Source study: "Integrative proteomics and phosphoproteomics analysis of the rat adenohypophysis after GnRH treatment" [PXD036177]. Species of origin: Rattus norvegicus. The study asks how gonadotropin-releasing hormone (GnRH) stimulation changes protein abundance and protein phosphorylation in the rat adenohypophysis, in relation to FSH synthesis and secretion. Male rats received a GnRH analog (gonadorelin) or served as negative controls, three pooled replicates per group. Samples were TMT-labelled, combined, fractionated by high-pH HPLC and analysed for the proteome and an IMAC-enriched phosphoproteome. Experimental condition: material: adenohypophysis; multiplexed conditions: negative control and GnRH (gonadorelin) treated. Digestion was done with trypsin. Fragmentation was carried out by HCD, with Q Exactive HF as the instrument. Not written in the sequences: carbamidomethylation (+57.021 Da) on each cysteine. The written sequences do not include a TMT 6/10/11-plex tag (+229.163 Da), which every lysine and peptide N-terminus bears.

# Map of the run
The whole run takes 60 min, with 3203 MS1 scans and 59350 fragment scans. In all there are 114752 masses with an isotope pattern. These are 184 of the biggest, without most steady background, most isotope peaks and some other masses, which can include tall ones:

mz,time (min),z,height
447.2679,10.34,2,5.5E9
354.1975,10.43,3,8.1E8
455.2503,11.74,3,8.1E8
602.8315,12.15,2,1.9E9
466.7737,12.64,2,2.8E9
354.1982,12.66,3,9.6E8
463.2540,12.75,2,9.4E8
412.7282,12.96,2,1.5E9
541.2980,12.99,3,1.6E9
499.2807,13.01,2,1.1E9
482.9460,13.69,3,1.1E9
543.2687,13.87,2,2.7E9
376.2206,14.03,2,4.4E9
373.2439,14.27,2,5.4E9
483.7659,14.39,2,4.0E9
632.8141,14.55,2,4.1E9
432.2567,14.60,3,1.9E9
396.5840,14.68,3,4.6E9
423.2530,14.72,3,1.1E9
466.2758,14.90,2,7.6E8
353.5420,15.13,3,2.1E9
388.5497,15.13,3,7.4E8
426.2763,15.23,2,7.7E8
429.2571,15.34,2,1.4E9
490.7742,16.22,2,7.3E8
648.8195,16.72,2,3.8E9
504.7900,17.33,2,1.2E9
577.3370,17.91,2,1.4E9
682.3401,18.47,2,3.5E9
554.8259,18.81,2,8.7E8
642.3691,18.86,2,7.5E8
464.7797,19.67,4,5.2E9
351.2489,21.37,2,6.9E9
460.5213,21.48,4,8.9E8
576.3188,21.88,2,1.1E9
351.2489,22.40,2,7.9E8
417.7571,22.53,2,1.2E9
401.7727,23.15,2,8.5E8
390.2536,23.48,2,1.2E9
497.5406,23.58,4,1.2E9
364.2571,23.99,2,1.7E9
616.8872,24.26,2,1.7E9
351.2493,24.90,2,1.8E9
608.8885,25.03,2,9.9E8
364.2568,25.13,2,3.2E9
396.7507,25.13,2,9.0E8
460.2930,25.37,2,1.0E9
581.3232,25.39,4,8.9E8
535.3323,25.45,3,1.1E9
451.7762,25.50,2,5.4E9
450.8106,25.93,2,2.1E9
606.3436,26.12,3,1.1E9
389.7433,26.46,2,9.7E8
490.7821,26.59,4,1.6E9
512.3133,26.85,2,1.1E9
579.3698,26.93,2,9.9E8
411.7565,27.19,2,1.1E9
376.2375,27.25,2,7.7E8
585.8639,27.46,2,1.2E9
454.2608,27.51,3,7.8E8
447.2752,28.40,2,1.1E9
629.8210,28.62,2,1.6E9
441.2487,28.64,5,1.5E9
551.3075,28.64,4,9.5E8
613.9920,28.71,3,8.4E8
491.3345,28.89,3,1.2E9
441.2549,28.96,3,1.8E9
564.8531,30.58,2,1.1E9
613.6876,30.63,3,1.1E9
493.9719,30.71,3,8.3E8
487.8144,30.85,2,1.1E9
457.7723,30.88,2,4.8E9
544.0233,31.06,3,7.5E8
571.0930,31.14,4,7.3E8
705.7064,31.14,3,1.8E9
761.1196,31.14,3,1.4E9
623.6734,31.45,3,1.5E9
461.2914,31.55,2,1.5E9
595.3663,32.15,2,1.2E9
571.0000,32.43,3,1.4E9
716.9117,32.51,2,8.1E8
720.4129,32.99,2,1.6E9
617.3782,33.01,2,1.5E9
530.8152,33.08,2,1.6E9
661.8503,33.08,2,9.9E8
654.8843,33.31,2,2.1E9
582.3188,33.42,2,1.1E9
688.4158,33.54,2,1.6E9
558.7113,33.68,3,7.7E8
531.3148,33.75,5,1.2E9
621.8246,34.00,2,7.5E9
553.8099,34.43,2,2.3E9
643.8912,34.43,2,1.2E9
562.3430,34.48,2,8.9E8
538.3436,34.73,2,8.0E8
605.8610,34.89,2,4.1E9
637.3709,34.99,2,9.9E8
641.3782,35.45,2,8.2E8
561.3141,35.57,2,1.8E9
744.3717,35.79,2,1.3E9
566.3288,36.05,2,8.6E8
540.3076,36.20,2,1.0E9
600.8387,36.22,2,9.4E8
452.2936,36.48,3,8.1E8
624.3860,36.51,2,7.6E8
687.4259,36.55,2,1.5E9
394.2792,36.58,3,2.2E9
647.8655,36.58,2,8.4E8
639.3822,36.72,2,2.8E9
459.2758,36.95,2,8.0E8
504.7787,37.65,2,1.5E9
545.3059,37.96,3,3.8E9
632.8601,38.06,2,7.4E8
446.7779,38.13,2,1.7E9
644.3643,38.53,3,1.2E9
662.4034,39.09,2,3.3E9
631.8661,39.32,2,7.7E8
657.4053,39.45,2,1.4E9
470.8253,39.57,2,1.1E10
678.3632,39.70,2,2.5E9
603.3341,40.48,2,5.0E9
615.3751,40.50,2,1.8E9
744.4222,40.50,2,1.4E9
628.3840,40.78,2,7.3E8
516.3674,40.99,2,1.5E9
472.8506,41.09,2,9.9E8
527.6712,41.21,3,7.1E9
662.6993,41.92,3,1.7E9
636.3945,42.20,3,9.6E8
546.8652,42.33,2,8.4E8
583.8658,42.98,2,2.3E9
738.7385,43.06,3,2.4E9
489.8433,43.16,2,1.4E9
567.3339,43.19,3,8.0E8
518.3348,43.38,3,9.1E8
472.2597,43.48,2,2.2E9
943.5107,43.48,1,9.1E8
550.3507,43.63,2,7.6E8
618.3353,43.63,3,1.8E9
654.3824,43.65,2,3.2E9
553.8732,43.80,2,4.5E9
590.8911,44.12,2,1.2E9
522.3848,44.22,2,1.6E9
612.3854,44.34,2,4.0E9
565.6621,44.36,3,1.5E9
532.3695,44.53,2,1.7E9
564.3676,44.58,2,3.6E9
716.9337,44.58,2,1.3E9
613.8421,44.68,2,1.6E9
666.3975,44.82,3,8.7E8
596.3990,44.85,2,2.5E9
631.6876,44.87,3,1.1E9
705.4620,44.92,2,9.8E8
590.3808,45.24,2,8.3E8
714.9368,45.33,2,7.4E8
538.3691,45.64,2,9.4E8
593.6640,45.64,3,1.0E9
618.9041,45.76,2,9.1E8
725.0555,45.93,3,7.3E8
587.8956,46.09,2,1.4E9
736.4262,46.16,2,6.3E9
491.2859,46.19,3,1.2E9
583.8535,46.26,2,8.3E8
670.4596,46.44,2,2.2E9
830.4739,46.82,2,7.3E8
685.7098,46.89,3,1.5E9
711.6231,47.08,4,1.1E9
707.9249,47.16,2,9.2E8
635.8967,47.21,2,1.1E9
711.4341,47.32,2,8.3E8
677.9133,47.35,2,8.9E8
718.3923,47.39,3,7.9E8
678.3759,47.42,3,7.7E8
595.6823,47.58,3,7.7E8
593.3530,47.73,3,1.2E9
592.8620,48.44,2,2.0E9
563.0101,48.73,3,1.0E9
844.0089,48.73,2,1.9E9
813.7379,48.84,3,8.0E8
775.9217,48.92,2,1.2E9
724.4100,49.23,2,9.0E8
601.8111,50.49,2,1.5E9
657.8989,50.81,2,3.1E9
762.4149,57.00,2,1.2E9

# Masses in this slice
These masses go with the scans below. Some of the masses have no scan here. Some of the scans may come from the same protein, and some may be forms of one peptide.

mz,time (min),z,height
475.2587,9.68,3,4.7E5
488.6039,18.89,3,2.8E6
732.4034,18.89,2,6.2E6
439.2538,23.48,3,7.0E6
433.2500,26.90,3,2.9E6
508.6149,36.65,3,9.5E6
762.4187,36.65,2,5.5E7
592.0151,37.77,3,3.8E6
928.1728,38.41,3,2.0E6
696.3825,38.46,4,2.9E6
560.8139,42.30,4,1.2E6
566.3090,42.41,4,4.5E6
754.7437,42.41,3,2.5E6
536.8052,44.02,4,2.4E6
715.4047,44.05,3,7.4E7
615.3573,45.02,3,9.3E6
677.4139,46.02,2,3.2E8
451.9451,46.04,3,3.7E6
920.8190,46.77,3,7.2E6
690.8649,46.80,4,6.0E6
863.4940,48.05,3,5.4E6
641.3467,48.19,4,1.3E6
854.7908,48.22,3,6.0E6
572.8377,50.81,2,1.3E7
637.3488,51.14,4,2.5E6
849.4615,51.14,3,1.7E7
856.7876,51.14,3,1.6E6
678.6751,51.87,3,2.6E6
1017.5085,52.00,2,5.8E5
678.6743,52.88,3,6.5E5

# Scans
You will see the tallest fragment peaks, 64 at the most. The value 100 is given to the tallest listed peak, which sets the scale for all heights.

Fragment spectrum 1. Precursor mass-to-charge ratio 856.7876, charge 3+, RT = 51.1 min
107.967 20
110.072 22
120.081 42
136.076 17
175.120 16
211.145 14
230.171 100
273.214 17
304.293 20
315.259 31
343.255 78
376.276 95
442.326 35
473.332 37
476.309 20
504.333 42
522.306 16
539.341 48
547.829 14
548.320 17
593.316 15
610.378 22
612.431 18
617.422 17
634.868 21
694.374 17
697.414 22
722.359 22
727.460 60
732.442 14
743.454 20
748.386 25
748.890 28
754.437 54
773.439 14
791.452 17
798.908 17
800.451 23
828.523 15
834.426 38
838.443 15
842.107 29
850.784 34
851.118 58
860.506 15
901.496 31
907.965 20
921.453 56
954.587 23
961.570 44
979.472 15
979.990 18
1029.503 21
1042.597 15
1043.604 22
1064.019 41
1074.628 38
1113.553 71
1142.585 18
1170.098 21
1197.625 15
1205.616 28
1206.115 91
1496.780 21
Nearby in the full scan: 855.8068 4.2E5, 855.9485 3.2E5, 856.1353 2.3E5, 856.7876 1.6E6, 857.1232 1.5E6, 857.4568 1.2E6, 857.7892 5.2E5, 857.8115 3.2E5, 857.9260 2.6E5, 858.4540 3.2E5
Identified fragments: y1 +K = 376.276, y2 +Y = 539.341, y3 +A = 610.378, y4 +S = 697.414, y5 +G = 754.437, y6 +F = 901.496, y15^2 = 921.453, y18^2 +GLD = 1064.019, y19^2 +V = 1113.553, b1 +I = 343.255, b2 +V = 442.326, b4 +GL = 612.431, b5 +D = 727.460, b7 +QV = 954.587, y2-NH3 = 522.306, a1 = 315.259, prec-H2O^3 = 850.784, prec-NH3^3 = 851.118, F immonium = 120.081, Y immonium = 136.076, tag ion = 230.171
Peptide: IVGLDQVTGMTETAFGSAYK plus a sodium ion in place of a proton (+21.982 Da), site not determined
Chance of being right: 90%
Source protein: Myosin-10 (Myh10, Q9JLT0)

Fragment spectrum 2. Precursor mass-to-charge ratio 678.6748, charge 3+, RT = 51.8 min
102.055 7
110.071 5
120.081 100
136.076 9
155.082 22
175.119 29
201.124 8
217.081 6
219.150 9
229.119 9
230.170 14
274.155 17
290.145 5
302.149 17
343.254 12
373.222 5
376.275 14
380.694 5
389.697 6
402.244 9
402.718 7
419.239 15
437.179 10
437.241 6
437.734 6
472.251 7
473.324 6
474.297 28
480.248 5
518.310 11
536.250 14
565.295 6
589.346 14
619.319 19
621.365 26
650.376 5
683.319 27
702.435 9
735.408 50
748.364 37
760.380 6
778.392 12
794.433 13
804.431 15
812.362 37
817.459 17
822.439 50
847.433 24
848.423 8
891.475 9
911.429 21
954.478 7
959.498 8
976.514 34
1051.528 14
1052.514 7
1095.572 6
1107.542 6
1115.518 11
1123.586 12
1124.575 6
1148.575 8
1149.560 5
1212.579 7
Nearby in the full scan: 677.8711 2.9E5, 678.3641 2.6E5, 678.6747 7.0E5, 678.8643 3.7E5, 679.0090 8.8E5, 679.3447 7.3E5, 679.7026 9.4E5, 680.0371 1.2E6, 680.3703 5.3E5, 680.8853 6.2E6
Identified fragments: y1 +R = 175.119, y2 +D = 290.145, y3 +M[Oxidation] = 437.179, y4 +V = 536.250, y5 +F = 683.319, y6 +E = 812.362, y7 +V = 911.429, y9 +GF = 1115.518, y10 +P = 1212.579, b1 +L = 343.254, b2 +M = 474.297, b3 +F = 621.365, b4 +N = 735.408, b5 +S = 822.439, b7 +PG = 976.514, b8 +F = 1123.586, y4-CH4SO = 472.251, y5-CH4SO = 619.319, y6-CH4SO = 748.364, y7-CH4SO = 847.433, y9-CH4SO = 1051.528, y10-CH4SO = 1148.575, b5-H2O = 804.431, internal-PG = 155.082, internal-VE-CO = 201.124, internal-VE = 229.119, internal-PGF = 302.149, E immonium = 102.055, F immonium = 120.081, tag ion = 230.170
Peptide: LMFNSPGFVEFVM[Oxidation]DR
Chance of being right: 99%
Source protein: 26S proteasome non-ATPase regulatory subunit 5 (Psmd5, G3V8G2)

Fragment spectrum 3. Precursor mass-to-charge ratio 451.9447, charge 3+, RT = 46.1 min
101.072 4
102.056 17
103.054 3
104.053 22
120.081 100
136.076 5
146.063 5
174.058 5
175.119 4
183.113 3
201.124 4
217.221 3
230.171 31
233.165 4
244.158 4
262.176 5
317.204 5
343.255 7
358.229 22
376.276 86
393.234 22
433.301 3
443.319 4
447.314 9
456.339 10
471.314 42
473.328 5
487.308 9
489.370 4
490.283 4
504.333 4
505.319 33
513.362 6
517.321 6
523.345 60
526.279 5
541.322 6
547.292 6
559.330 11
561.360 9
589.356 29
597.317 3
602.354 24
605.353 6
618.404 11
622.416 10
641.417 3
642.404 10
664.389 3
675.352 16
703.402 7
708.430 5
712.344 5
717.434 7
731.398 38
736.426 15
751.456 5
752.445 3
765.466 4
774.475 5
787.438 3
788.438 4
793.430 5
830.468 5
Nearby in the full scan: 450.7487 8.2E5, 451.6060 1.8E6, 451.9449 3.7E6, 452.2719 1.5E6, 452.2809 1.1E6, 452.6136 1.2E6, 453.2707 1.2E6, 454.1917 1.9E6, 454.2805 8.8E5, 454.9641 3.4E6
Identified fragments: y1 +K = 376.276, y2 +E = 505.319, y3 +L = 618.404, y4 +F = 765.466, b1 +Y = 393.234, b2 +P = 490.283, b3 +V = 589.356, b4 +F = 736.426, y2-H2O = 487.308, y2-H2O^2 = 244.158, a3 = 561.360, a4 = 708.430, E immonium = 102.056, F immonium = 120.081, Y immonium = 136.076, tag ion = 230.171
Peptide: YPVFLEK
Chance of being right: 99%
Source protein: 26S proteasome non-ATPase regulatory subunit 5 (Psmd5, G3V8G2)

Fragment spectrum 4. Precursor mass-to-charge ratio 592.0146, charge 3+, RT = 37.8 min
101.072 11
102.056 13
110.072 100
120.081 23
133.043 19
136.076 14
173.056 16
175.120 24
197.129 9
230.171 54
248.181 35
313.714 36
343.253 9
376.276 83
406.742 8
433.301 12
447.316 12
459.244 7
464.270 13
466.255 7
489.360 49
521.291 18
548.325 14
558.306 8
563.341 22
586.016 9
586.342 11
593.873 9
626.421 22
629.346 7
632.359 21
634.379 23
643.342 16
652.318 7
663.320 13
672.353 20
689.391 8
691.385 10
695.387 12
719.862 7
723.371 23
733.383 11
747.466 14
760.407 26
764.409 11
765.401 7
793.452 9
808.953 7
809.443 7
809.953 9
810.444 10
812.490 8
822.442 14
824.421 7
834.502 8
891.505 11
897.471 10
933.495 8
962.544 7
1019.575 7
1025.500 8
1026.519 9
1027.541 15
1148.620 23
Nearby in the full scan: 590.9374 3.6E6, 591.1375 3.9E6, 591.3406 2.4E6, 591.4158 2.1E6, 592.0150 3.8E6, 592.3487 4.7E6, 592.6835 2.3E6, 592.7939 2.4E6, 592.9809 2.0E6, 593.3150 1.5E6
Identified fragments: y1 +K = 376.276, y2 +L = 489.360, y3 +H = 626.421, y3^2 = 313.714, y5 +GE = 812.490, y5^2 = 406.742, b2 +YQ = 521.291, b3 +L = 634.379, b4 +L = 747.466, b5 +S = 834.502, b6 +G = 891.505, b7 +A = 962.544, b8 +G = 1019.575, b9 +E = 1148.620, b10^2 +H = 643.342, prec-H2O^3 = 586.016, prec-NH3^3 = 586.342, Q immonium = 101.072, E immonium = 102.056, H immonium = 110.072, Y immonium = 136.076, tag ion = 230.171
Peptide: YQLLSGAGEHLK
Chance of being right: 99%
Source protein: Myosin-10 (Myh10, Q9JLT0)

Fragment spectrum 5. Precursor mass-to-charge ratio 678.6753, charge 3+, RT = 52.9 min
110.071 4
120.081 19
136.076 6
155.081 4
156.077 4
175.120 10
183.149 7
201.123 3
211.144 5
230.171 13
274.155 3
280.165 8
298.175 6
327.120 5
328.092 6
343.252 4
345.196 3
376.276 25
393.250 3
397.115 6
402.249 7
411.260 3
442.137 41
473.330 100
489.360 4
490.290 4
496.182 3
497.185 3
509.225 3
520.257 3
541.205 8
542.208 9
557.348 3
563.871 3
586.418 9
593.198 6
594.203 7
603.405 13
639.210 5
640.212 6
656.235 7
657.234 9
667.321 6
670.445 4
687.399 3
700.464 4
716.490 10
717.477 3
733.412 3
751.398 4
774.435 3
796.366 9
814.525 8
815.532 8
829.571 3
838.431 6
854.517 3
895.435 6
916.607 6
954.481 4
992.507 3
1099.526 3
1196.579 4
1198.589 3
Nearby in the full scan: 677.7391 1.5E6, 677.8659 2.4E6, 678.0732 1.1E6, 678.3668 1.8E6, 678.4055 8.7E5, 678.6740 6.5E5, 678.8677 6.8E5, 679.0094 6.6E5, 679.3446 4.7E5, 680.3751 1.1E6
Identified fragments: y1 +R = 175.120, y4 +VMD = 520.257, y5 +F = 667.321, y6 +E = 796.366, y7 +V = 895.435, y9 +GF = 1099.526, y10 +P = 1196.579, b1 +L = 343.252, b2 +M[Oxidation] = 490.290, b4 +FN = 751.398, b5 +S = 838.431, b7 +PG = 992.507, b4-CH4SO = 687.399, b5-CH4SO = 774.435, F immonium = 120.081, tag ion = 230.171
Peptide: LM[Oxidation]FNSPGFVEFVMDR
Chance of being right: 99%
Source protein: 26S proteasome non-ATPase regulatory subunit 5 (Psmd5, G3V8G2)

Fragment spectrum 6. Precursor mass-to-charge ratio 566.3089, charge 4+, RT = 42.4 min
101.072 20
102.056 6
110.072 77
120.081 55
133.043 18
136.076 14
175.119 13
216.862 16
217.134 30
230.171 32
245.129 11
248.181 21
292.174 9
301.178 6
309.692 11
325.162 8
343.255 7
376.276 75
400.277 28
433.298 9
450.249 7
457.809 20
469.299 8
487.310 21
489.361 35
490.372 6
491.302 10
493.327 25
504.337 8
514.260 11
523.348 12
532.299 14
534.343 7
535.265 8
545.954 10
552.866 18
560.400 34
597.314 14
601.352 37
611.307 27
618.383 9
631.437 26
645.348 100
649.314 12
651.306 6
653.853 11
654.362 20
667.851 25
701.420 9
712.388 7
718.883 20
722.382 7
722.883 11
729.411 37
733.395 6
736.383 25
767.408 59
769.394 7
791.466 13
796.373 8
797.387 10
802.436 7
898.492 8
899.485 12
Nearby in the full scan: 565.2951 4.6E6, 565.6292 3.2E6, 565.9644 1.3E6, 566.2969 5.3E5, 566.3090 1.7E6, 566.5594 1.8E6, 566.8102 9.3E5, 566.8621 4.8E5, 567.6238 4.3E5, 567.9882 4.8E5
Identified fragments: y1 +K = 376.276, y2 +L = 489.361, y3 +A = 560.400, y4 +A = 631.437, y5 +C = 791.466, y9^2 = 645.348, y10^2 +F = 718.883, y11^2 +P = 767.408, b2 +GI = 400.277, b3 +S = 487.310, b4 +N = 601.352, b5 +Q = 729.411, b11^2 = 736.383, b3-H2O = 469.299, b5-NH3 = 712.388, a5 = 701.420, internal-PF-CO = 217.134, internal-PF = 245.129, Q immonium = 101.072, H immonium = 110.072, F immonium = 120.081, C(cam) immonium = 133.043, tag ion = 230.171
Peptide: GISNQPFPELHCAALK with a sodium ion in place of a proton (+21.982 Da) (unlocalised)
Chance of being right: 90%
Source protein: 26S proteasome non-ATPase regulatory subunit 5 (Psmd5, G3V8G2)

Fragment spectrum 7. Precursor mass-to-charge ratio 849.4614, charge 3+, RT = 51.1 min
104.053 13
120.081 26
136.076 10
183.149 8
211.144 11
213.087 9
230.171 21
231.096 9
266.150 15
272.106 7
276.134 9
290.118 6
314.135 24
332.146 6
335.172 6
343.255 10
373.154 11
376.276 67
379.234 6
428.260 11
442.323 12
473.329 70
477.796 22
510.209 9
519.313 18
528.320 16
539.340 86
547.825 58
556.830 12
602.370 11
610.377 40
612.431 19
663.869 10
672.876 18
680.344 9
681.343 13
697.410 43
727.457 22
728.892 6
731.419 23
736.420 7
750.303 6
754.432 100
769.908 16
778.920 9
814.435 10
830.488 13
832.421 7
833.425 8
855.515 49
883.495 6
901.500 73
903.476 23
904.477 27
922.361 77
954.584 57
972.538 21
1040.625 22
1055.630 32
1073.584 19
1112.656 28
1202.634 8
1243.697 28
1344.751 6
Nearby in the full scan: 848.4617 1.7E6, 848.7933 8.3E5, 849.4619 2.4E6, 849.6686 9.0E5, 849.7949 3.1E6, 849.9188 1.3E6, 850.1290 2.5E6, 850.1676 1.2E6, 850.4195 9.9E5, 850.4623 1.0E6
Relative to scan 1, the neutral mass is about 21.98 Da lighter. The peaks in common include scan 1's b5, b7, y1, y2, y3, y4, y5 and y6.
Identified fragments: y1 +K = 376.276, y2 +Y = 539.340, y3 +A = 610.377, y4 +S = 697.410, y5 +G = 754.432, y6 +F = 901.500, y7 +A = 972.538, y8 +T = 1073.584, y9 +E = 1202.634, b1 +I = 343.255, b2 +V = 442.323, b4 +GL = 612.431, b5 +D = 727.457, b6 +Q = 855.515, b7 +V = 954.584, b8 +T = 1055.630, b9 +G = 1112.656, b10 +M = 1243.697, b11 +T = 1344.751, y5-H2O = 736.420, y6-H2O = 883.495, internal-TE-H2O = 213.087, internal-TE = 231.096, internal-TGM-H2O = 272.106, internal-AFG = 276.134, internal-TGM = 290.118, internal-TET-H2O = 314.135, internal-TET = 332.146, M immonium = 104.053, F immonium = 120.081, Y immonium = 136.076, tag ion = 230.171
Peptide: IVGLDQVTGMTETAFGSAYK
Chance of being right: 99%
Source protein: Myosin-10 (Myh10, Q9JLT0)

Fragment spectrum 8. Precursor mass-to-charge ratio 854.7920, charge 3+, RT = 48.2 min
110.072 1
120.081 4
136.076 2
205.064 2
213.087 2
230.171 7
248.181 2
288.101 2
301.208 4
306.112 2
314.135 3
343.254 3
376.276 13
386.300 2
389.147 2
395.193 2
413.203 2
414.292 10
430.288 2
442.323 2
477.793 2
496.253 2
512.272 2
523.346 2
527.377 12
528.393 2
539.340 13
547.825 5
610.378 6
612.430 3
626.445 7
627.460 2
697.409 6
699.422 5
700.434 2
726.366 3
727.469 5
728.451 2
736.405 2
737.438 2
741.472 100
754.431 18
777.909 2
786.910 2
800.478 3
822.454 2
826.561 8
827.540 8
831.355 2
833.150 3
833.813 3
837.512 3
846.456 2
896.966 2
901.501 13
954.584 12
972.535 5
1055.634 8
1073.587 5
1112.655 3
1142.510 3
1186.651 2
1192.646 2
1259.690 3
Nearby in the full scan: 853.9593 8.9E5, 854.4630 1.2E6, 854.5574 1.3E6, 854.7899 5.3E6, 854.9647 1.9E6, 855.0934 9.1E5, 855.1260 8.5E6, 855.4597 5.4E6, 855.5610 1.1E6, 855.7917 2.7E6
Relative to scan 7, this peptide measures about 15.99 Da heavier. Shared peaks include that scan's y1, y2, y3, y4, y5, y6, y7 and y8. Shifted by that mass: scan 7's b10 to 1259.690.
Identified fragments: y1 +K = 376.276, y2 +Y = 539.340, y3 +A = 610.378, y4 +S = 697.409, y5 +G = 754.431, y6 +F = 901.501, y7 +A = 972.535, y8 +T = 1073.587, b1 +I = 343.254, b2 +V = 442.323, b4 +GL = 612.430, b7 +DQV = 954.584, b8 +T = 1055.634, b9 +G = 1112.655, b10 +M[Oxidation] = 1259.690, b6-H2O = 837.512, internal-TGM[Oxidation]-H2O = 288.101, internal-TGM[Oxidation] = 306.112, F immonium = 120.081, Y immonium = 136.076, tag ion = 230.171
Peptide: IVGLDQVTGM[Oxidation]TETAFGSAYK
Chance of being right: 99%
Source protein: Myosin-10 (Myh10, Q9JLT0)

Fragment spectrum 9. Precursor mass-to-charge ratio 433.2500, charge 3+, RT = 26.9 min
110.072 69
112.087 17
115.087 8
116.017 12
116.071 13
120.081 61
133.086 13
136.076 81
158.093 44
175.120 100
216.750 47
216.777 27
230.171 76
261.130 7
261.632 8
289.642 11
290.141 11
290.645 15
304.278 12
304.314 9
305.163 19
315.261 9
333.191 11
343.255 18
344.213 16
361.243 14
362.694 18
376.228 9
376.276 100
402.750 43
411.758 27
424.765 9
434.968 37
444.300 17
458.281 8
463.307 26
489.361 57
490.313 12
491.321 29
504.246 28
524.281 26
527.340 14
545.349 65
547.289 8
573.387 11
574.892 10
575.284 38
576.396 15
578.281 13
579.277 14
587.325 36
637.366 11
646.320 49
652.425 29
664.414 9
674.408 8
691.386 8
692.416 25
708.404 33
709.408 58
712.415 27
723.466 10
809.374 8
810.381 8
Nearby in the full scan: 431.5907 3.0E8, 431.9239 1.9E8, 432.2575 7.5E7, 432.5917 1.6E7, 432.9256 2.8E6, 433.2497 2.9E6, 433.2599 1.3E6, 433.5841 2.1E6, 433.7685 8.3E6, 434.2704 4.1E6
Identified fragments: y1 +K = 376.276, y2 +L = 489.361, y3 +Y = 652.425, y4 +A = 723.466, b1 +N = 344.213, b2 +C = 504.246, b3 +A = 575.284, b4 +A = 646.320, a3 = 547.289, Y immonium = 136.076, tag ion = 230.171
Peptide: NCAAYLK
Chance of being right: 99%
Source protein: Myosin-10 (Myh10, Q9JLT0) (or a close relative)

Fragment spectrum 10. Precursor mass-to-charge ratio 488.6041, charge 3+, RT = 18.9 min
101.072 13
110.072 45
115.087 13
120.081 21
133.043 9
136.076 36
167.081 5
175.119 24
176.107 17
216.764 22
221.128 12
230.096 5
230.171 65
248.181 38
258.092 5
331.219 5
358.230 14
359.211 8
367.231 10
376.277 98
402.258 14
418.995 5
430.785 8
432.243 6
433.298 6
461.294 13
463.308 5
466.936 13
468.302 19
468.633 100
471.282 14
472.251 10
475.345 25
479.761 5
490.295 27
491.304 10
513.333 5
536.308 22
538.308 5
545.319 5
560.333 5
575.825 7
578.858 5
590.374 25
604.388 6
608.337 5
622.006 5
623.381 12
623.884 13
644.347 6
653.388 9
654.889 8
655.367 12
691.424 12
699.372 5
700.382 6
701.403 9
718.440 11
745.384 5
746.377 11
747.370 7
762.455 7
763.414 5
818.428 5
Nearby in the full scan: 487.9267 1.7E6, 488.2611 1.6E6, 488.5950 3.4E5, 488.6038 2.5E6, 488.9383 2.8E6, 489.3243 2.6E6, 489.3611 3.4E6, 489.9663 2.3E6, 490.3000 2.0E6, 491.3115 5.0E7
Identified fragments: y1 +K = 376.277, y2 +V = 475.345, y3 +D = 590.374, y4 +Q = 718.440, b1 +T = 331.219, b2 +A = 402.258, b5 +SPC = 746.377, y4-NH3 = 701.403, b3-H2O = 471.282, a3 = 461.294, Q immonium = 101.072, C(cam) immonium = 133.043, tag ion = 230.171
Peptide: TASPCQDVK
Chance of being right: 90%
Source protein: Hook microtubule-tethering protein 1 (Hook1, A0ABK0LH30)

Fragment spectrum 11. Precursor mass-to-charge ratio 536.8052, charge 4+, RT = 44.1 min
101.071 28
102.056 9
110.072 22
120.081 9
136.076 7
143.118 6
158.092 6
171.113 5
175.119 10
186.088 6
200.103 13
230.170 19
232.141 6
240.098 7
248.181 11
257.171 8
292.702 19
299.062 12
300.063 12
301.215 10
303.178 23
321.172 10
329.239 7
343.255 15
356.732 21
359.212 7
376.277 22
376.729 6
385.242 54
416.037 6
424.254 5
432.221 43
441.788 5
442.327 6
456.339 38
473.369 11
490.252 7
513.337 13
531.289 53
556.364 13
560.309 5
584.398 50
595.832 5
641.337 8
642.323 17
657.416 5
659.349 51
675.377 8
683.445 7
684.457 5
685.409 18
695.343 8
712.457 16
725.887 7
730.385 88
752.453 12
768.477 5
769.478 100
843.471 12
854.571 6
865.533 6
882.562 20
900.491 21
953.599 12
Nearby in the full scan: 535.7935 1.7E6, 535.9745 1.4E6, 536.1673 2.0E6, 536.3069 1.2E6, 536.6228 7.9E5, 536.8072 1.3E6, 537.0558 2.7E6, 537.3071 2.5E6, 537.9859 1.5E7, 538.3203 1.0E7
Identified fragments: y1 +K = 376.277, y2 +H = 513.337, y2^2 = 257.171, y4 +GL = 683.445, y8^2 = 560.309, y9^2 +A = 595.832, b1 +V = 329.239, b2 +I = 442.327, b3 +N = 556.364, b4 +E = 685.409, a4 = 657.416, E immonium = 102.056, H immonium = 110.072, Y immonium = 136.076, tag ion = 230.170
Peptide: VINEPTAAAMAYGLHK
Chance of being right: 90%
Source protein: Heat shock 70 kDa protein 13 (Hspa13, O35162)

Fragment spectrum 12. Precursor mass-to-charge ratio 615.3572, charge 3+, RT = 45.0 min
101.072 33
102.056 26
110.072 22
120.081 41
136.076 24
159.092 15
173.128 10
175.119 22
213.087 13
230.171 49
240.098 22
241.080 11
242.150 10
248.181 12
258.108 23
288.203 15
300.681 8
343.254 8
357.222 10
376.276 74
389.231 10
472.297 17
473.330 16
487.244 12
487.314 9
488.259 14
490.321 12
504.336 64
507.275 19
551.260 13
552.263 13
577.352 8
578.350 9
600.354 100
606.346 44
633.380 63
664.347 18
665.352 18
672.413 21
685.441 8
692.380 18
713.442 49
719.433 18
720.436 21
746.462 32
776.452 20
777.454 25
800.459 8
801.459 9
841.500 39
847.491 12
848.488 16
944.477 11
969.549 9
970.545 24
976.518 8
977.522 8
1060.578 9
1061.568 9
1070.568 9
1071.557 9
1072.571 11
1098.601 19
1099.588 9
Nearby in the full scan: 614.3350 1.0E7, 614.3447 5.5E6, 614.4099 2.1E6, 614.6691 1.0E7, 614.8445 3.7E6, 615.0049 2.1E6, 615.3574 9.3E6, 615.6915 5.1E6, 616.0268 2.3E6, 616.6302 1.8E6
Identified fragments: y1 +K = 376.276, y2 +Q = 504.336, y3 +E = 633.380, y4 +L = 746.462, b1 +I = 343.254, b2 +E = 472.297, b3 +Q = 600.354, b4 +L = 713.442, b5 +Q = 841.500, b6 +E = 970.545, b7 +Q = 1098.601, a4 = 685.441, Q immonium = 101.072, E immonium = 102.056, tag ion = 230.171
Peptide: IEQLQEQLEQK
Chance of being right: 99%
Source protein: Hook microtubule-tethering protein 1 (Hook1, A0ABK0LH30)
Another precursor seems to contribute: YNVLGAETVLTQM[Oxidation]R, 3+, precursor 614.00. Ions: y1 = 175.119, b2 = 507.275, y4 = 551.260, b3 = 606.346, y5 = 664.347, b4 = 719.433, b5 = 776.452, b6 = 847.491

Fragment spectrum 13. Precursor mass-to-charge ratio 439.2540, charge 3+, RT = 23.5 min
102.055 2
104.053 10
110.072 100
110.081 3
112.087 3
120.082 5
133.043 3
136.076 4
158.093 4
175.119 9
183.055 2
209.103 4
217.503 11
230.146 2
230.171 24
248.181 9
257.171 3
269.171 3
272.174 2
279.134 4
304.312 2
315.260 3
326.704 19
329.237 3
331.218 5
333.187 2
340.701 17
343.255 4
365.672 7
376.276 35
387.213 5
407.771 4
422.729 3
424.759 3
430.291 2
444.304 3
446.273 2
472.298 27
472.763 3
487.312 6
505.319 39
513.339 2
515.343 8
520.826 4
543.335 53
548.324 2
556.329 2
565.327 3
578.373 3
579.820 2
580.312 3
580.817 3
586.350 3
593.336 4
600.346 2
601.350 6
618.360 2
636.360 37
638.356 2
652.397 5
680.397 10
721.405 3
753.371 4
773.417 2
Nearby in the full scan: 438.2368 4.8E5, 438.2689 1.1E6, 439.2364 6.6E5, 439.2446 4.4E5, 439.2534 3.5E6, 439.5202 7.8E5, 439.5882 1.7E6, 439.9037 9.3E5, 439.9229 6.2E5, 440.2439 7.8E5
Identified fragments: y1 +K = 376.276, y2 +E = 505.319, y3 +M = 636.360, y4 +H = 773.417, y4^2 = 387.213, y5^2 +A = 422.729, b1 +L = 343.255, b2 +E = 472.298, b3 +A = 543.335, b4 +H = 680.397, b4^2 = 340.701, y2-H2O = 487.312, a1 = 315.260, a2 = 444.304, a3 = 515.343, a4 = 652.397, internal-AH = 209.103, E immonium = 102.055, M immonium = 104.053, H immonium = 110.072, tag ion = 230.171
Peptide: LEAHMEK
Chance of being right: 99%
Source protein: Hook microtubule-tethering protein 1 (Hook1, A0ABK0LH30)
Another precursor seems to contribute: TPHCFLTGR, 3+, precursor 439.90. Ions: y1 = 175.119, y3 = 333.187, y4 = 446.273, b3 = 565.327, y6 = 753.371

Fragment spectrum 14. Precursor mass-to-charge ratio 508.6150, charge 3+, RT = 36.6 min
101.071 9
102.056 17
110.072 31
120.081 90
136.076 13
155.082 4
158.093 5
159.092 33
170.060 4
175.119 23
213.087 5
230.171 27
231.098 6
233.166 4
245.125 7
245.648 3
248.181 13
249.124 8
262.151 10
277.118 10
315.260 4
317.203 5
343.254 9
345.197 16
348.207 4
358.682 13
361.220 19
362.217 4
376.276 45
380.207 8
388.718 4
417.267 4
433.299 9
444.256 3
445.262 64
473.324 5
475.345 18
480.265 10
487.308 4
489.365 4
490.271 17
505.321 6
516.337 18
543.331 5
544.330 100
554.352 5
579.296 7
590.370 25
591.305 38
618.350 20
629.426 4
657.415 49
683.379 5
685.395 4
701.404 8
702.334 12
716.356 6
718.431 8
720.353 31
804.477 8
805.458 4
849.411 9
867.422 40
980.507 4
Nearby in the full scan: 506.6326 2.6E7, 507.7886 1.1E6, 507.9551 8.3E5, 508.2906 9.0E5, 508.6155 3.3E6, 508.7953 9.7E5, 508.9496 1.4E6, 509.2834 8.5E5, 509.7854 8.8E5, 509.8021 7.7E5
Identified fragments: y1 +R = 175.119, y2 +S = 262.151, y3 +V = 361.220, y6 +ETE = 720.353, y7 +F = 867.422, y8 +L = 980.507, b1 +S = 317.203, b2 +Q = 445.262, b3 +V = 544.330, b4 +L = 657.415, b5 +F = 804.477, y1-NH3 = 158.093, y2-NH3 = 245.125, y7-H2O = 849.411, a2 = 417.267, a3 = 516.337, internal-ET-H2O = 213.087, internal-ET = 231.098, internal-FE-CO = 249.124, internal-FE = 277.118, Q immonium = 101.071, E immonium = 102.056, F immonium = 120.081, tag ion = 230.171
Peptide: SQVLFETEVSR
Chance of being right: 99%
Source protein: Heat shock 70 kDa protein 13 (Hspa13, O35162)

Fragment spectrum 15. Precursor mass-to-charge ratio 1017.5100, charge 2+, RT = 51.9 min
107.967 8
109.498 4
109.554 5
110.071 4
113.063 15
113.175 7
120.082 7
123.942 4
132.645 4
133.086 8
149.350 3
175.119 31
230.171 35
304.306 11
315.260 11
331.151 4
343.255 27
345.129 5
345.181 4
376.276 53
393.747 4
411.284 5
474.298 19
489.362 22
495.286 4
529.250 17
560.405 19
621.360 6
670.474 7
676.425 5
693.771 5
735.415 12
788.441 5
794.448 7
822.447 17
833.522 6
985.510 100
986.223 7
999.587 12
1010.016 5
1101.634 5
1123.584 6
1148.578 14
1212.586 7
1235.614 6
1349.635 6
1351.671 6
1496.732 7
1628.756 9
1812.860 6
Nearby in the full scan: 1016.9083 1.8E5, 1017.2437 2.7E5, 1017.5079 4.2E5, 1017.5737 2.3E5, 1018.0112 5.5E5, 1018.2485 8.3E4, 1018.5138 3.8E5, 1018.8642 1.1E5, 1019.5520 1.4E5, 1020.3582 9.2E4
The same neutral mass as scan 2, in a different charge state and at about the same time. Shared peaks include scan 2's b1, b2, b3, b4, b5, b8, y1 and y10.
Identified fragments: y1 +R = 175.119, y10 = 1212.586, b1 +L = 343.255, b2 +M = 474.298, b3 +F = 621.360, b4 +N = 735.415, b5 +S = 822.447, b8 +PGF = 1123.584, b10 +VE = 1351.671, y10-CH4SO = 1148.578, y11-CH4SO = 1235.614, a1 = 315.260, a5 = 794.448, prec-CH4SO^2 = 985.510, F immonium = 120.082, tag ion = 230.171
Peptide: LMFNSPGFVEFVM[Oxidation]DR
Chance of being right: 99%
Source protein: 26S proteasome non-ATPase regulatory subunit 5 (Psmd5, G3V8G2)

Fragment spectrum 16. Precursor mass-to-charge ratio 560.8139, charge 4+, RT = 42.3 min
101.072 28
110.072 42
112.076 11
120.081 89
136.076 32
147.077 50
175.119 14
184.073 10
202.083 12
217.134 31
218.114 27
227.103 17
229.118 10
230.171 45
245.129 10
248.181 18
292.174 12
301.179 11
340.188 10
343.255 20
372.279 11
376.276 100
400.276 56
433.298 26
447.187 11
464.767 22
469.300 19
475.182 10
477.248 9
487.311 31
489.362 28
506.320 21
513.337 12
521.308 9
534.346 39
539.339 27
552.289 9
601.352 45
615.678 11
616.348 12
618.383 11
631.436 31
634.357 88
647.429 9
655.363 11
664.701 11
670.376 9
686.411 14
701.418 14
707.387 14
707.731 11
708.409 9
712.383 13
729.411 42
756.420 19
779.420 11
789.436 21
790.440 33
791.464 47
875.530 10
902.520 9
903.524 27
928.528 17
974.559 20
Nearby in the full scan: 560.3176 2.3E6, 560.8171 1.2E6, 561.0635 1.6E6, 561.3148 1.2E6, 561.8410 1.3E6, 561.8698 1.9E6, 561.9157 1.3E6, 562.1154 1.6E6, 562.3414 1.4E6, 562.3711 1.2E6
Against scan 6, the neutral mass is about 21.98 Da lighter. Shared peaks include scan 6's b2, b3, b4, b5, y1, y2, y4 and y5. Shifted by that mass, divided by the ion's charge: that scan's y9^2 to 634.357, y11^2 to 756.420.
Identified fragments: y1 +K = 376.276, y2 +L = 489.362, y4 +AA = 631.436, y5 +C = 791.464, y6 +H = 928.528, y6^2 = 464.767, y7^2 +L = 521.308, y9^2 +PE = 634.357, y11^2 +PF = 756.420, b2 +GI = 400.276, b3 +S = 487.311, b4 +N = 601.352, b5 +Q = 729.411, b3-H2O = 469.300, b5-NH3 = 712.383, a2 = 372.279, a5 = 701.418, internal-SN-H2O = 184.073, internal-SN = 202.083, internal-PF-CO = 217.134, internal-PE = 227.103, internal-PF = 245.129, internal-PEL = 340.188, internal-PELH = 477.248, Q immonium = 101.072, H immonium = 110.072, F immonium = 120.081, tag ion = 230.171
Peptide: GISNQPFPELHCAALK
Chance of being right: 98%
Source protein: 26S proteasome non-ATPase regulatory subunit 5 (Psmd5, G3V8G2)

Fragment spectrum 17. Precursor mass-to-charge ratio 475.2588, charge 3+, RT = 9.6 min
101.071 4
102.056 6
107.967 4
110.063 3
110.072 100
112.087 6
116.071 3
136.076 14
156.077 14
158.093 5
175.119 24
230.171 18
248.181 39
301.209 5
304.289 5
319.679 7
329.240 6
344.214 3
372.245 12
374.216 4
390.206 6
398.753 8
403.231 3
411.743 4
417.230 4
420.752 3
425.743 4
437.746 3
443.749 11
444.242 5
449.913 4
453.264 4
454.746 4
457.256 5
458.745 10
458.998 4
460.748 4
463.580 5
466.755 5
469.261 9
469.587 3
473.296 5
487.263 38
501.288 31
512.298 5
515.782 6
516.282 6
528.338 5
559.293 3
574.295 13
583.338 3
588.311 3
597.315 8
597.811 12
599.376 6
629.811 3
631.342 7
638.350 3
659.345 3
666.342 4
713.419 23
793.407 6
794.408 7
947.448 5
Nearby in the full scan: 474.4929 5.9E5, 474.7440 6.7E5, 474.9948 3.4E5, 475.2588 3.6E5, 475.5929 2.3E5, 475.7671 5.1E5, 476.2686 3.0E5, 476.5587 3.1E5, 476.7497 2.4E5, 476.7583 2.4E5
Identified fragments: y1 +R = 175.119, y4 +GAS = 390.206, y5 +P = 487.263, y6 +S = 574.295, b3 +QGL = 528.338, b4 +A = 599.376, b5 +N = 713.419, b6^2 +H = 425.743, b7^2 +S = 469.261, y1-NH3 = 158.093, b6-NH3^2 = 417.230, b7-NH3^2 = 460.748, prec-NH3^3 = 469.587, Q immonium = 101.071, H immonium = 110.072, R-NH3 immonium = 112.087, tag ion = 230.171
Peptide: QGLANHSPGASR
Chance of being right: 99%
Source protein: Amyloid beta A4 precursor protein-binding family B member 1-interacting protein (Apbb1ip, A0ABK0L790)

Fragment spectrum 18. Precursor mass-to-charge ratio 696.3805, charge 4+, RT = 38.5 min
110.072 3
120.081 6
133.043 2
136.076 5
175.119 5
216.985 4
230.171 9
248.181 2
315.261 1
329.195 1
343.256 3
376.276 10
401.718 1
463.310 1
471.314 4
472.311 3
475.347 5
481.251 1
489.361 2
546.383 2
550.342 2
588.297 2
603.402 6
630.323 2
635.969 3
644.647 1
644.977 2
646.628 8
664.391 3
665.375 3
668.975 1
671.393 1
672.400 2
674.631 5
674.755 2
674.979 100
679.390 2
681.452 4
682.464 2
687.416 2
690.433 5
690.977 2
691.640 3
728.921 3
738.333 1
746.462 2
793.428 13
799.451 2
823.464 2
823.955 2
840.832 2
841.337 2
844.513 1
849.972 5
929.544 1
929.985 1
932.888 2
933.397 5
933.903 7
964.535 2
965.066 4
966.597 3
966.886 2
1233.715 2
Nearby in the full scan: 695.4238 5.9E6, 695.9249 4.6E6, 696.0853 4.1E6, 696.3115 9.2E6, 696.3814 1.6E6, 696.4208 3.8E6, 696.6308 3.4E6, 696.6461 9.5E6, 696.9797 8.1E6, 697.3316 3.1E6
Identified fragments: y1 +K = 376.276, y2 +V = 475.347, y3 +A = 546.383, y4 +G = 603.402, y5 +S = 690.433, b4^2 = 472.311, b8^2 = 664.391, b9^2 +E = 728.921, b10^2 +E = 793.428, b11^2 +I = 849.972, b12^2 +C = 929.985, F immonium = 120.081, C(cam) immonium = 133.043, tag ion = 230.171
Peptide: VKQEPGTEEEICSFSGAVK
Chance of being right: 99%
Source protein: Tripartite motif-containing 33 (Trim33, A0ABK0M0K4)

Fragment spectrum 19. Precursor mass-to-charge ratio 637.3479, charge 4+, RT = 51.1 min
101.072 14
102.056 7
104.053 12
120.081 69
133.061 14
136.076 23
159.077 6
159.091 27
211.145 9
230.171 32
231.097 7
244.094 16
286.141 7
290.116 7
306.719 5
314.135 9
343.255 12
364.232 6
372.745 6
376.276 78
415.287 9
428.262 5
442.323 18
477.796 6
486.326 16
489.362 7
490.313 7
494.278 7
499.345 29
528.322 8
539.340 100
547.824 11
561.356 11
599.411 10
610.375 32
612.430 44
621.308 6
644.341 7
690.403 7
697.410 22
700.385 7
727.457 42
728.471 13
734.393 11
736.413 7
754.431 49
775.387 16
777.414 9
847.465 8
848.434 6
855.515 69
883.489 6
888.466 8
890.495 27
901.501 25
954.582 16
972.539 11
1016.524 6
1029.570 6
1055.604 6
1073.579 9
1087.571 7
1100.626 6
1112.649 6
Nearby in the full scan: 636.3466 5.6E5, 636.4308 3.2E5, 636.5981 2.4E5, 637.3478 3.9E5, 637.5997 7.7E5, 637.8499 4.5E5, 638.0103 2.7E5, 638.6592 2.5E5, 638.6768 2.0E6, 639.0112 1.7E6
Same neutral mass as scan 7, at another charge and at about the same time. The peaks in common include that scan's y1, y2, y3, y4, y5, y6, y7 and y8.
Identified fragments: y1 +K = 376.276, y2 +Y = 539.340, y3 +A = 610.375, y4 +S = 697.410, y5 +G = 754.431, y6 +F = 901.501, y7 +A = 972.539, y8 +T = 1073.579, b1 +I = 343.255, b2 +V = 442.323, b3 +G = 499.345, b4 +L = 612.430, b5 +D = 727.457, b6 +Q = 855.515, b7 +V = 954.582, b9 +TG = 1112.649, y5-H2O = 736.413, y6-H2O = 883.489, internal-TG = 159.077, internal-TE = 231.097, internal-DQ = 244.094, internal-GLD = 286.141, internal-TGM = 290.116, Q immonium = 101.072, E immonium = 102.056, M immonium = 104.053, F immonium = 120.081, Y immonium = 136.076, tag ion = 230.171
Peptide: IVGLDQVTGMTETAFGSAYK
Chance of being right: 99%
Source protein: Myosin-10 (Myh10, Q9JLT0)

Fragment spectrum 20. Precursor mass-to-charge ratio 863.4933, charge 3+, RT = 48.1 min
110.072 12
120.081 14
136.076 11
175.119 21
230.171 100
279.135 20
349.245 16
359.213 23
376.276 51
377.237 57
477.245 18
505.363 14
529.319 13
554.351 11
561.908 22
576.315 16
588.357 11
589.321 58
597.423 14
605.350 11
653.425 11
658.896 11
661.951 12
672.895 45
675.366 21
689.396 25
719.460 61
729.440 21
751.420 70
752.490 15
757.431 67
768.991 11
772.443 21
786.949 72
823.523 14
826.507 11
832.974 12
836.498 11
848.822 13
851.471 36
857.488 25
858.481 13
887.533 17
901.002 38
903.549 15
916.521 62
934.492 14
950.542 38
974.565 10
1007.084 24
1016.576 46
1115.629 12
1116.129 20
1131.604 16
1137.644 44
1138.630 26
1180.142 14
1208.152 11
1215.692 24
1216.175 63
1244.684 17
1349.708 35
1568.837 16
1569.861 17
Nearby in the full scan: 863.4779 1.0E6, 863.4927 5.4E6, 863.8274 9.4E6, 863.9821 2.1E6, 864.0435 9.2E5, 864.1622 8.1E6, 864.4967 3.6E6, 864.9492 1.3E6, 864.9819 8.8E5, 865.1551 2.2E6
Identified fragments: y1 +R = 175.119, y5 = 477.245, y6 +V = 576.315, y7 +L = 689.396, y9 +VV = 887.533, y10 +E = 1016.576, y11 +D = 1131.604, y12 +I = 1244.684, y15^2 +KTE = 916.521, y19^2 = 1115.629, b1 +E = 359.213, b3 +GL = 529.319, b5 +LD = 757.431, b8^2 +KTE = 672.895, b9^2 +I = 729.440, b10^2 +D = 786.949, b11^2 +E = 851.471, b12^2 +V = 901.002, b13^2 +V = 950.542, b14^2 +L = 1007.084, prec-H2O^3 = 857.488, internal-KTE = 588.357, tag ion = 230.171, y19^2+i = 1116.129
Peptide: EGLLDKTEIDEVVLVGGSTR
Chance of being right: 99%
Source protein: Heat shock 70 kDa protein 13 (Hspa13, O35162)

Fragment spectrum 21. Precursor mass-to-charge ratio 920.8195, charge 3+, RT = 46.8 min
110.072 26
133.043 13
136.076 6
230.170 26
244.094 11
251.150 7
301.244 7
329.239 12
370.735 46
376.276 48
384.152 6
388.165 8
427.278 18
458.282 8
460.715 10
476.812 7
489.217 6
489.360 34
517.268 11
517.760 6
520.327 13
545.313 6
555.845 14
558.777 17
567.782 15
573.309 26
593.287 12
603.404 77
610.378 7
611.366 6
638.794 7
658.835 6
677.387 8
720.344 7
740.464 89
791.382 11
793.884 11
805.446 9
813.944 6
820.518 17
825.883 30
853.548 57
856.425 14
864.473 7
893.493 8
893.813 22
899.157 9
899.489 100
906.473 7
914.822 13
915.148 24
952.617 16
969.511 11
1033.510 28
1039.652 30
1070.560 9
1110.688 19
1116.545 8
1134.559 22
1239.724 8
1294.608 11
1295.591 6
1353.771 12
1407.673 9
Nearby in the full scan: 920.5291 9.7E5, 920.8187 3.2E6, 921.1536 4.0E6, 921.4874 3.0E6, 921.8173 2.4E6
Identified fragments: y1 +K = 376.276, y2 +L = 489.360, y3 +N = 603.404, y4 +H = 740.464, y4^2 = 370.735, y5 +L = 853.548, y5^2 = 427.278, y6 +V = 952.617, y6^2 = 476.812, y7 +S = 1039.652, y7^2 = 520.327, y8 +A = 1110.688, y8^2 = 555.845, y9 +E = 1239.724, y10 +N = 1353.771, y10^2 = 677.387, y12^2 +CL = 813.944, y13^2 +T = 864.473, b1 +V = 329.239, b2 +E = 458.282, b3 +D = 573.309, b4 +M[Oxidation] = 720.344, b5 +A = 791.382, b7 +EL = 1033.510, b8 +T = 1134.559, b10 +CL = 1407.673, y9-H2O^2 = 611.366, b6-CH4SO = 856.425, b7-CH4SO = 969.511, b8-CH4SO = 1070.560, b8-H2O = 1116.545, a1 = 301.244, a3 = 545.313, prec-CH4SO^3 = 899.489, prec-H2O^3 = 914.822, prec-NH3^3 = 915.148, internal-NE = 244.094, internal-LH = 251.150, internal-CLN = 388.165, internal-TCLN = 489.217, H immonium = 110.072, C(cam) immonium = 133.043, tag ion = 230.170
Peptide: VEDM[Oxidation]AELTCLNEASVLHNLK
Chance of being right: 99%
Source protein: Myosin-10 (Myh10, Q9JLT0) (or a close relative)

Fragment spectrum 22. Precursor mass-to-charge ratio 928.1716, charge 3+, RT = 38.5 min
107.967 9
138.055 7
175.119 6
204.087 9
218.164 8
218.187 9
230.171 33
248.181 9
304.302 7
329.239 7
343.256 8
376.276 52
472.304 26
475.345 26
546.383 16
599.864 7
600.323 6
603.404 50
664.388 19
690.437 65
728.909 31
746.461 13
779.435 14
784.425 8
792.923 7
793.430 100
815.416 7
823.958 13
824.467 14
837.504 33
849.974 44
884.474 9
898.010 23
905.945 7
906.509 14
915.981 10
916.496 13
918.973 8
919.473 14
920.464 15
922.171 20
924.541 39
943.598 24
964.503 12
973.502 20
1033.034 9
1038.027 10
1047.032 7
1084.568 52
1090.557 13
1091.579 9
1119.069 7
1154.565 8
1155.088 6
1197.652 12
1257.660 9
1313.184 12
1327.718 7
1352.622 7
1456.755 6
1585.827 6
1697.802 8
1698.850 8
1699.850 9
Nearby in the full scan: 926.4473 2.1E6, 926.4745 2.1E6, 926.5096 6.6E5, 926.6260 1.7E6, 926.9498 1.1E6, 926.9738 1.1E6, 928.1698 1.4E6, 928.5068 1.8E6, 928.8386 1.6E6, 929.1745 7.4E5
Same neutral mass as scan 18, in a different charge state and at about the same time. Shared peaks include that scan's b9^2, b10^2, b11^2, y1, y2, y3, y4 and y5.
Identified fragments: y1 +K = 376.276, y2 +V = 475.345, y3 +A = 546.383, y4 +G = 603.404, y5 +S = 690.437, y6 +F = 837.504, y7 +S = 924.541, y8 +C = 1084.568, y9 +I = 1197.652, y15^2 = 920.464, b1 +V = 329.239, b4 +KQE = 943.598, b4^2 = 472.304, b7^2 +PGT = 599.864, b8^2 +E = 664.388, b9^2 +E = 728.909, b10^2 +E = 793.430, b11^2 +I = 849.974, b13^2 +CS = 973.502, b14^2 +F = 1047.032, b15^2 +S = 1090.557, b16^2 +G = 1119.069, b10-H2O^2 = 784.425, b13-H2O^2 = 964.503, b14-H2O^2 = 1038.027, prec-H2O^3 = 922.171, tag ion = 230.171
Peptide: VKQEPGTEEEICSFSGAVK
Chance of being right: 99%
Source protein: Tripartite motif-containing 33 (Trim33, A0ABK0M0K4)

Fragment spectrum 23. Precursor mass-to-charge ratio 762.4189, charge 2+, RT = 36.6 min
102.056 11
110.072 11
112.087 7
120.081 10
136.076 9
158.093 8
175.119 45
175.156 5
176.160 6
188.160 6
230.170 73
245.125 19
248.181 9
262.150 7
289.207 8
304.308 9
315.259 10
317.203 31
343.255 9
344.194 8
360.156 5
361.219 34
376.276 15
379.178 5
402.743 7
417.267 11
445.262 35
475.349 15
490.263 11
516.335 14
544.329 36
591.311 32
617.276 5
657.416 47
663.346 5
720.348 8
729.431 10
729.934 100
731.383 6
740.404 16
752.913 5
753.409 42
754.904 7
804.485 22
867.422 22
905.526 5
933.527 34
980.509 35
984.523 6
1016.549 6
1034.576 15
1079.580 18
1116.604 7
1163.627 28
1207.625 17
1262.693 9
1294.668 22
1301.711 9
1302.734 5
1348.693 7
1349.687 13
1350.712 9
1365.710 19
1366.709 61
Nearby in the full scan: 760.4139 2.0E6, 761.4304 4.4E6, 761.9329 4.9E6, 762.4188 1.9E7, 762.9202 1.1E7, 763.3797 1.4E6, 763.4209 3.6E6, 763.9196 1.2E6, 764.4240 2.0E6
Same neutral mass as scan 14, in a different charge state and at about the same time. Recurring here: scan 14's b4, b5, y1, y2, y3, y6, y7 and y8.
Identified fragments: y1 +R = 175.119, y2 +S = 262.150, y3 +V = 361.219, y4 +E = 490.263, y5 +T = 591.311, y6 +E = 720.348, y7 +F = 867.422, y8 +L = 980.509, y9 +V = 1079.580, y10 +Q = 1207.625, b1 +S = 317.203, b2 +Q = 445.262, b3 +V = 544.329, b4 +L = 657.416, b5 +F = 804.485, b6 +E = 933.527, b7 +T = 1034.576, b8 +E = 1163.627, b9 +V = 1262.693, y1-NH3 = 158.093, y2-NH3 = 245.125, y3-NH3 = 344.194, a1 = 289.207, a2 = 417.267, a3 = 516.335, a6 = 905.526, prec-H2O^2 = 753.409, E immonium = 102.056, R-NH3 immonium = 112.087, F immonium = 120.081, tag ion = 230.170
Peptide: SQVLFETEVSR
Chance of being right: 99%
Source protein: Heat shock 70 kDa protein 13 (Hspa13, O35162)

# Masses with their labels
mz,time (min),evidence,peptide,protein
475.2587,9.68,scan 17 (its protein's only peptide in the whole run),QGLANHSPGASR,Apbb1ip (rests on one peptide)
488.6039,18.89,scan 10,TASPCQDVK,Hook1
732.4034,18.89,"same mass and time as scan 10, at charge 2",TASPCQDVK,Hook1
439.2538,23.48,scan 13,LEAHMEK,Hook1
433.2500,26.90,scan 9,NCAAYLK,Myh10 (or a close relative)
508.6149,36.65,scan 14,SQVLFETEVSR,Hspa13
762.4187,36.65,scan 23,SQVLFETEVSR,Hspa13
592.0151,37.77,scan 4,YQLLSGAGEHLK,Myh10
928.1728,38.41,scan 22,VKQEPGTEEEICSFSGAVK,Trim33
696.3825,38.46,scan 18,VKQEPGTEEEICSFSGAVK,Trim33
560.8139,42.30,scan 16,GISNQPFPELHCAALK,Psmd5
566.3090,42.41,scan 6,GISNQPFPELHCAALK with a sodium ion in place of a proton (+21.982 Da); the site is not settled,Psmd5
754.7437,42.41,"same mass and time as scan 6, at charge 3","GISNQPFPELHCAALK plus a sodium ion in place of a proton (+21.982 Da), site not determined",Psmd5
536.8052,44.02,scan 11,VINEPTAAAMAYGLHK,Hspa13
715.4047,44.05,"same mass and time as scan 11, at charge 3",VINEPTAAAMAYGLHK,Hspa13
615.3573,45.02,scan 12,IEQLQEQLEQK,Hook1
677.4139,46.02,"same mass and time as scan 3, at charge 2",YPVFLEK,Psmd5
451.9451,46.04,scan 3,YPVFLEK,Psmd5
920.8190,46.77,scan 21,VEDM[Oxidation]AELTCLNEASVLHNLK,Myh10 (or a close relative)
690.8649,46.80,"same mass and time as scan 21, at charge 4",VEDM[Oxidation]AELTCLNEASVLHNLK,Myh10 (or a close relative)
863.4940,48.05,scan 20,EGLLDKTEIDEVVLVGGSTR,Hspa13
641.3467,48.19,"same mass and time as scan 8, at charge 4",IVGLDQVTGM[Oxidation]TETAFGSAYK,Myh10
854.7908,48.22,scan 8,IVGLDQVTGM[Oxidation]TETAFGSAYK,Myh10
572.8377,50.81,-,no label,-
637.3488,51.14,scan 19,IVGLDQVTGMTETAFGSAYK,Myh10
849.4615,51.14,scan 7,IVGLDQVTGMTETAFGSAYK,Myh10
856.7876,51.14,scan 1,IVGLDQVTGMTETAFGSAYK with a sodium ion in place of a proton (+21.982 Da) (unlocalised),Myh10
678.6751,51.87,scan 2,LMFNSPGFVEFVM[Oxidation]DR,Psmd5
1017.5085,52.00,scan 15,LMFNSPGFVEFVM[Oxidation]DR,Psmd5
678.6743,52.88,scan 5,LM[Oxidation]FNSPGFVEFVMDR,Psmd5

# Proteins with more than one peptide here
- Scans 1, 4, 7, 8, 9, 19 and 21: 4 peptides of Myosin-10 (Myh10, Q9JLT0). These scans cover residues 87-106, 285-296, 625-644 and 822-828 of its 1976 residues. 2 of the peptides could also come from a close relative.
- Scans 2, 3, 5, 6, 15 and 16: 3 peptides of 26S proteasome non-ATPase regulatory subunit 5 (Psmd5, G3V8G2). These scans cover residues 293-299, 401-416 and 430-444 of its 504 residues.
- Scans 10, 12 and 13: 3 peptides of Hook microtubule-tethering protein 1 (Hook1, A0ABK0LH30). These scans cover residues 32-40, 494-504 and 555-561 of its 733 residues.
- Scans 11, 14, 20 and 23: 3 peptides of Heat shock 70 kDa protein 13 (Hspa13, O35162). These scans cover residues 200-215, 357-367 and 391-410 of its 471 residues.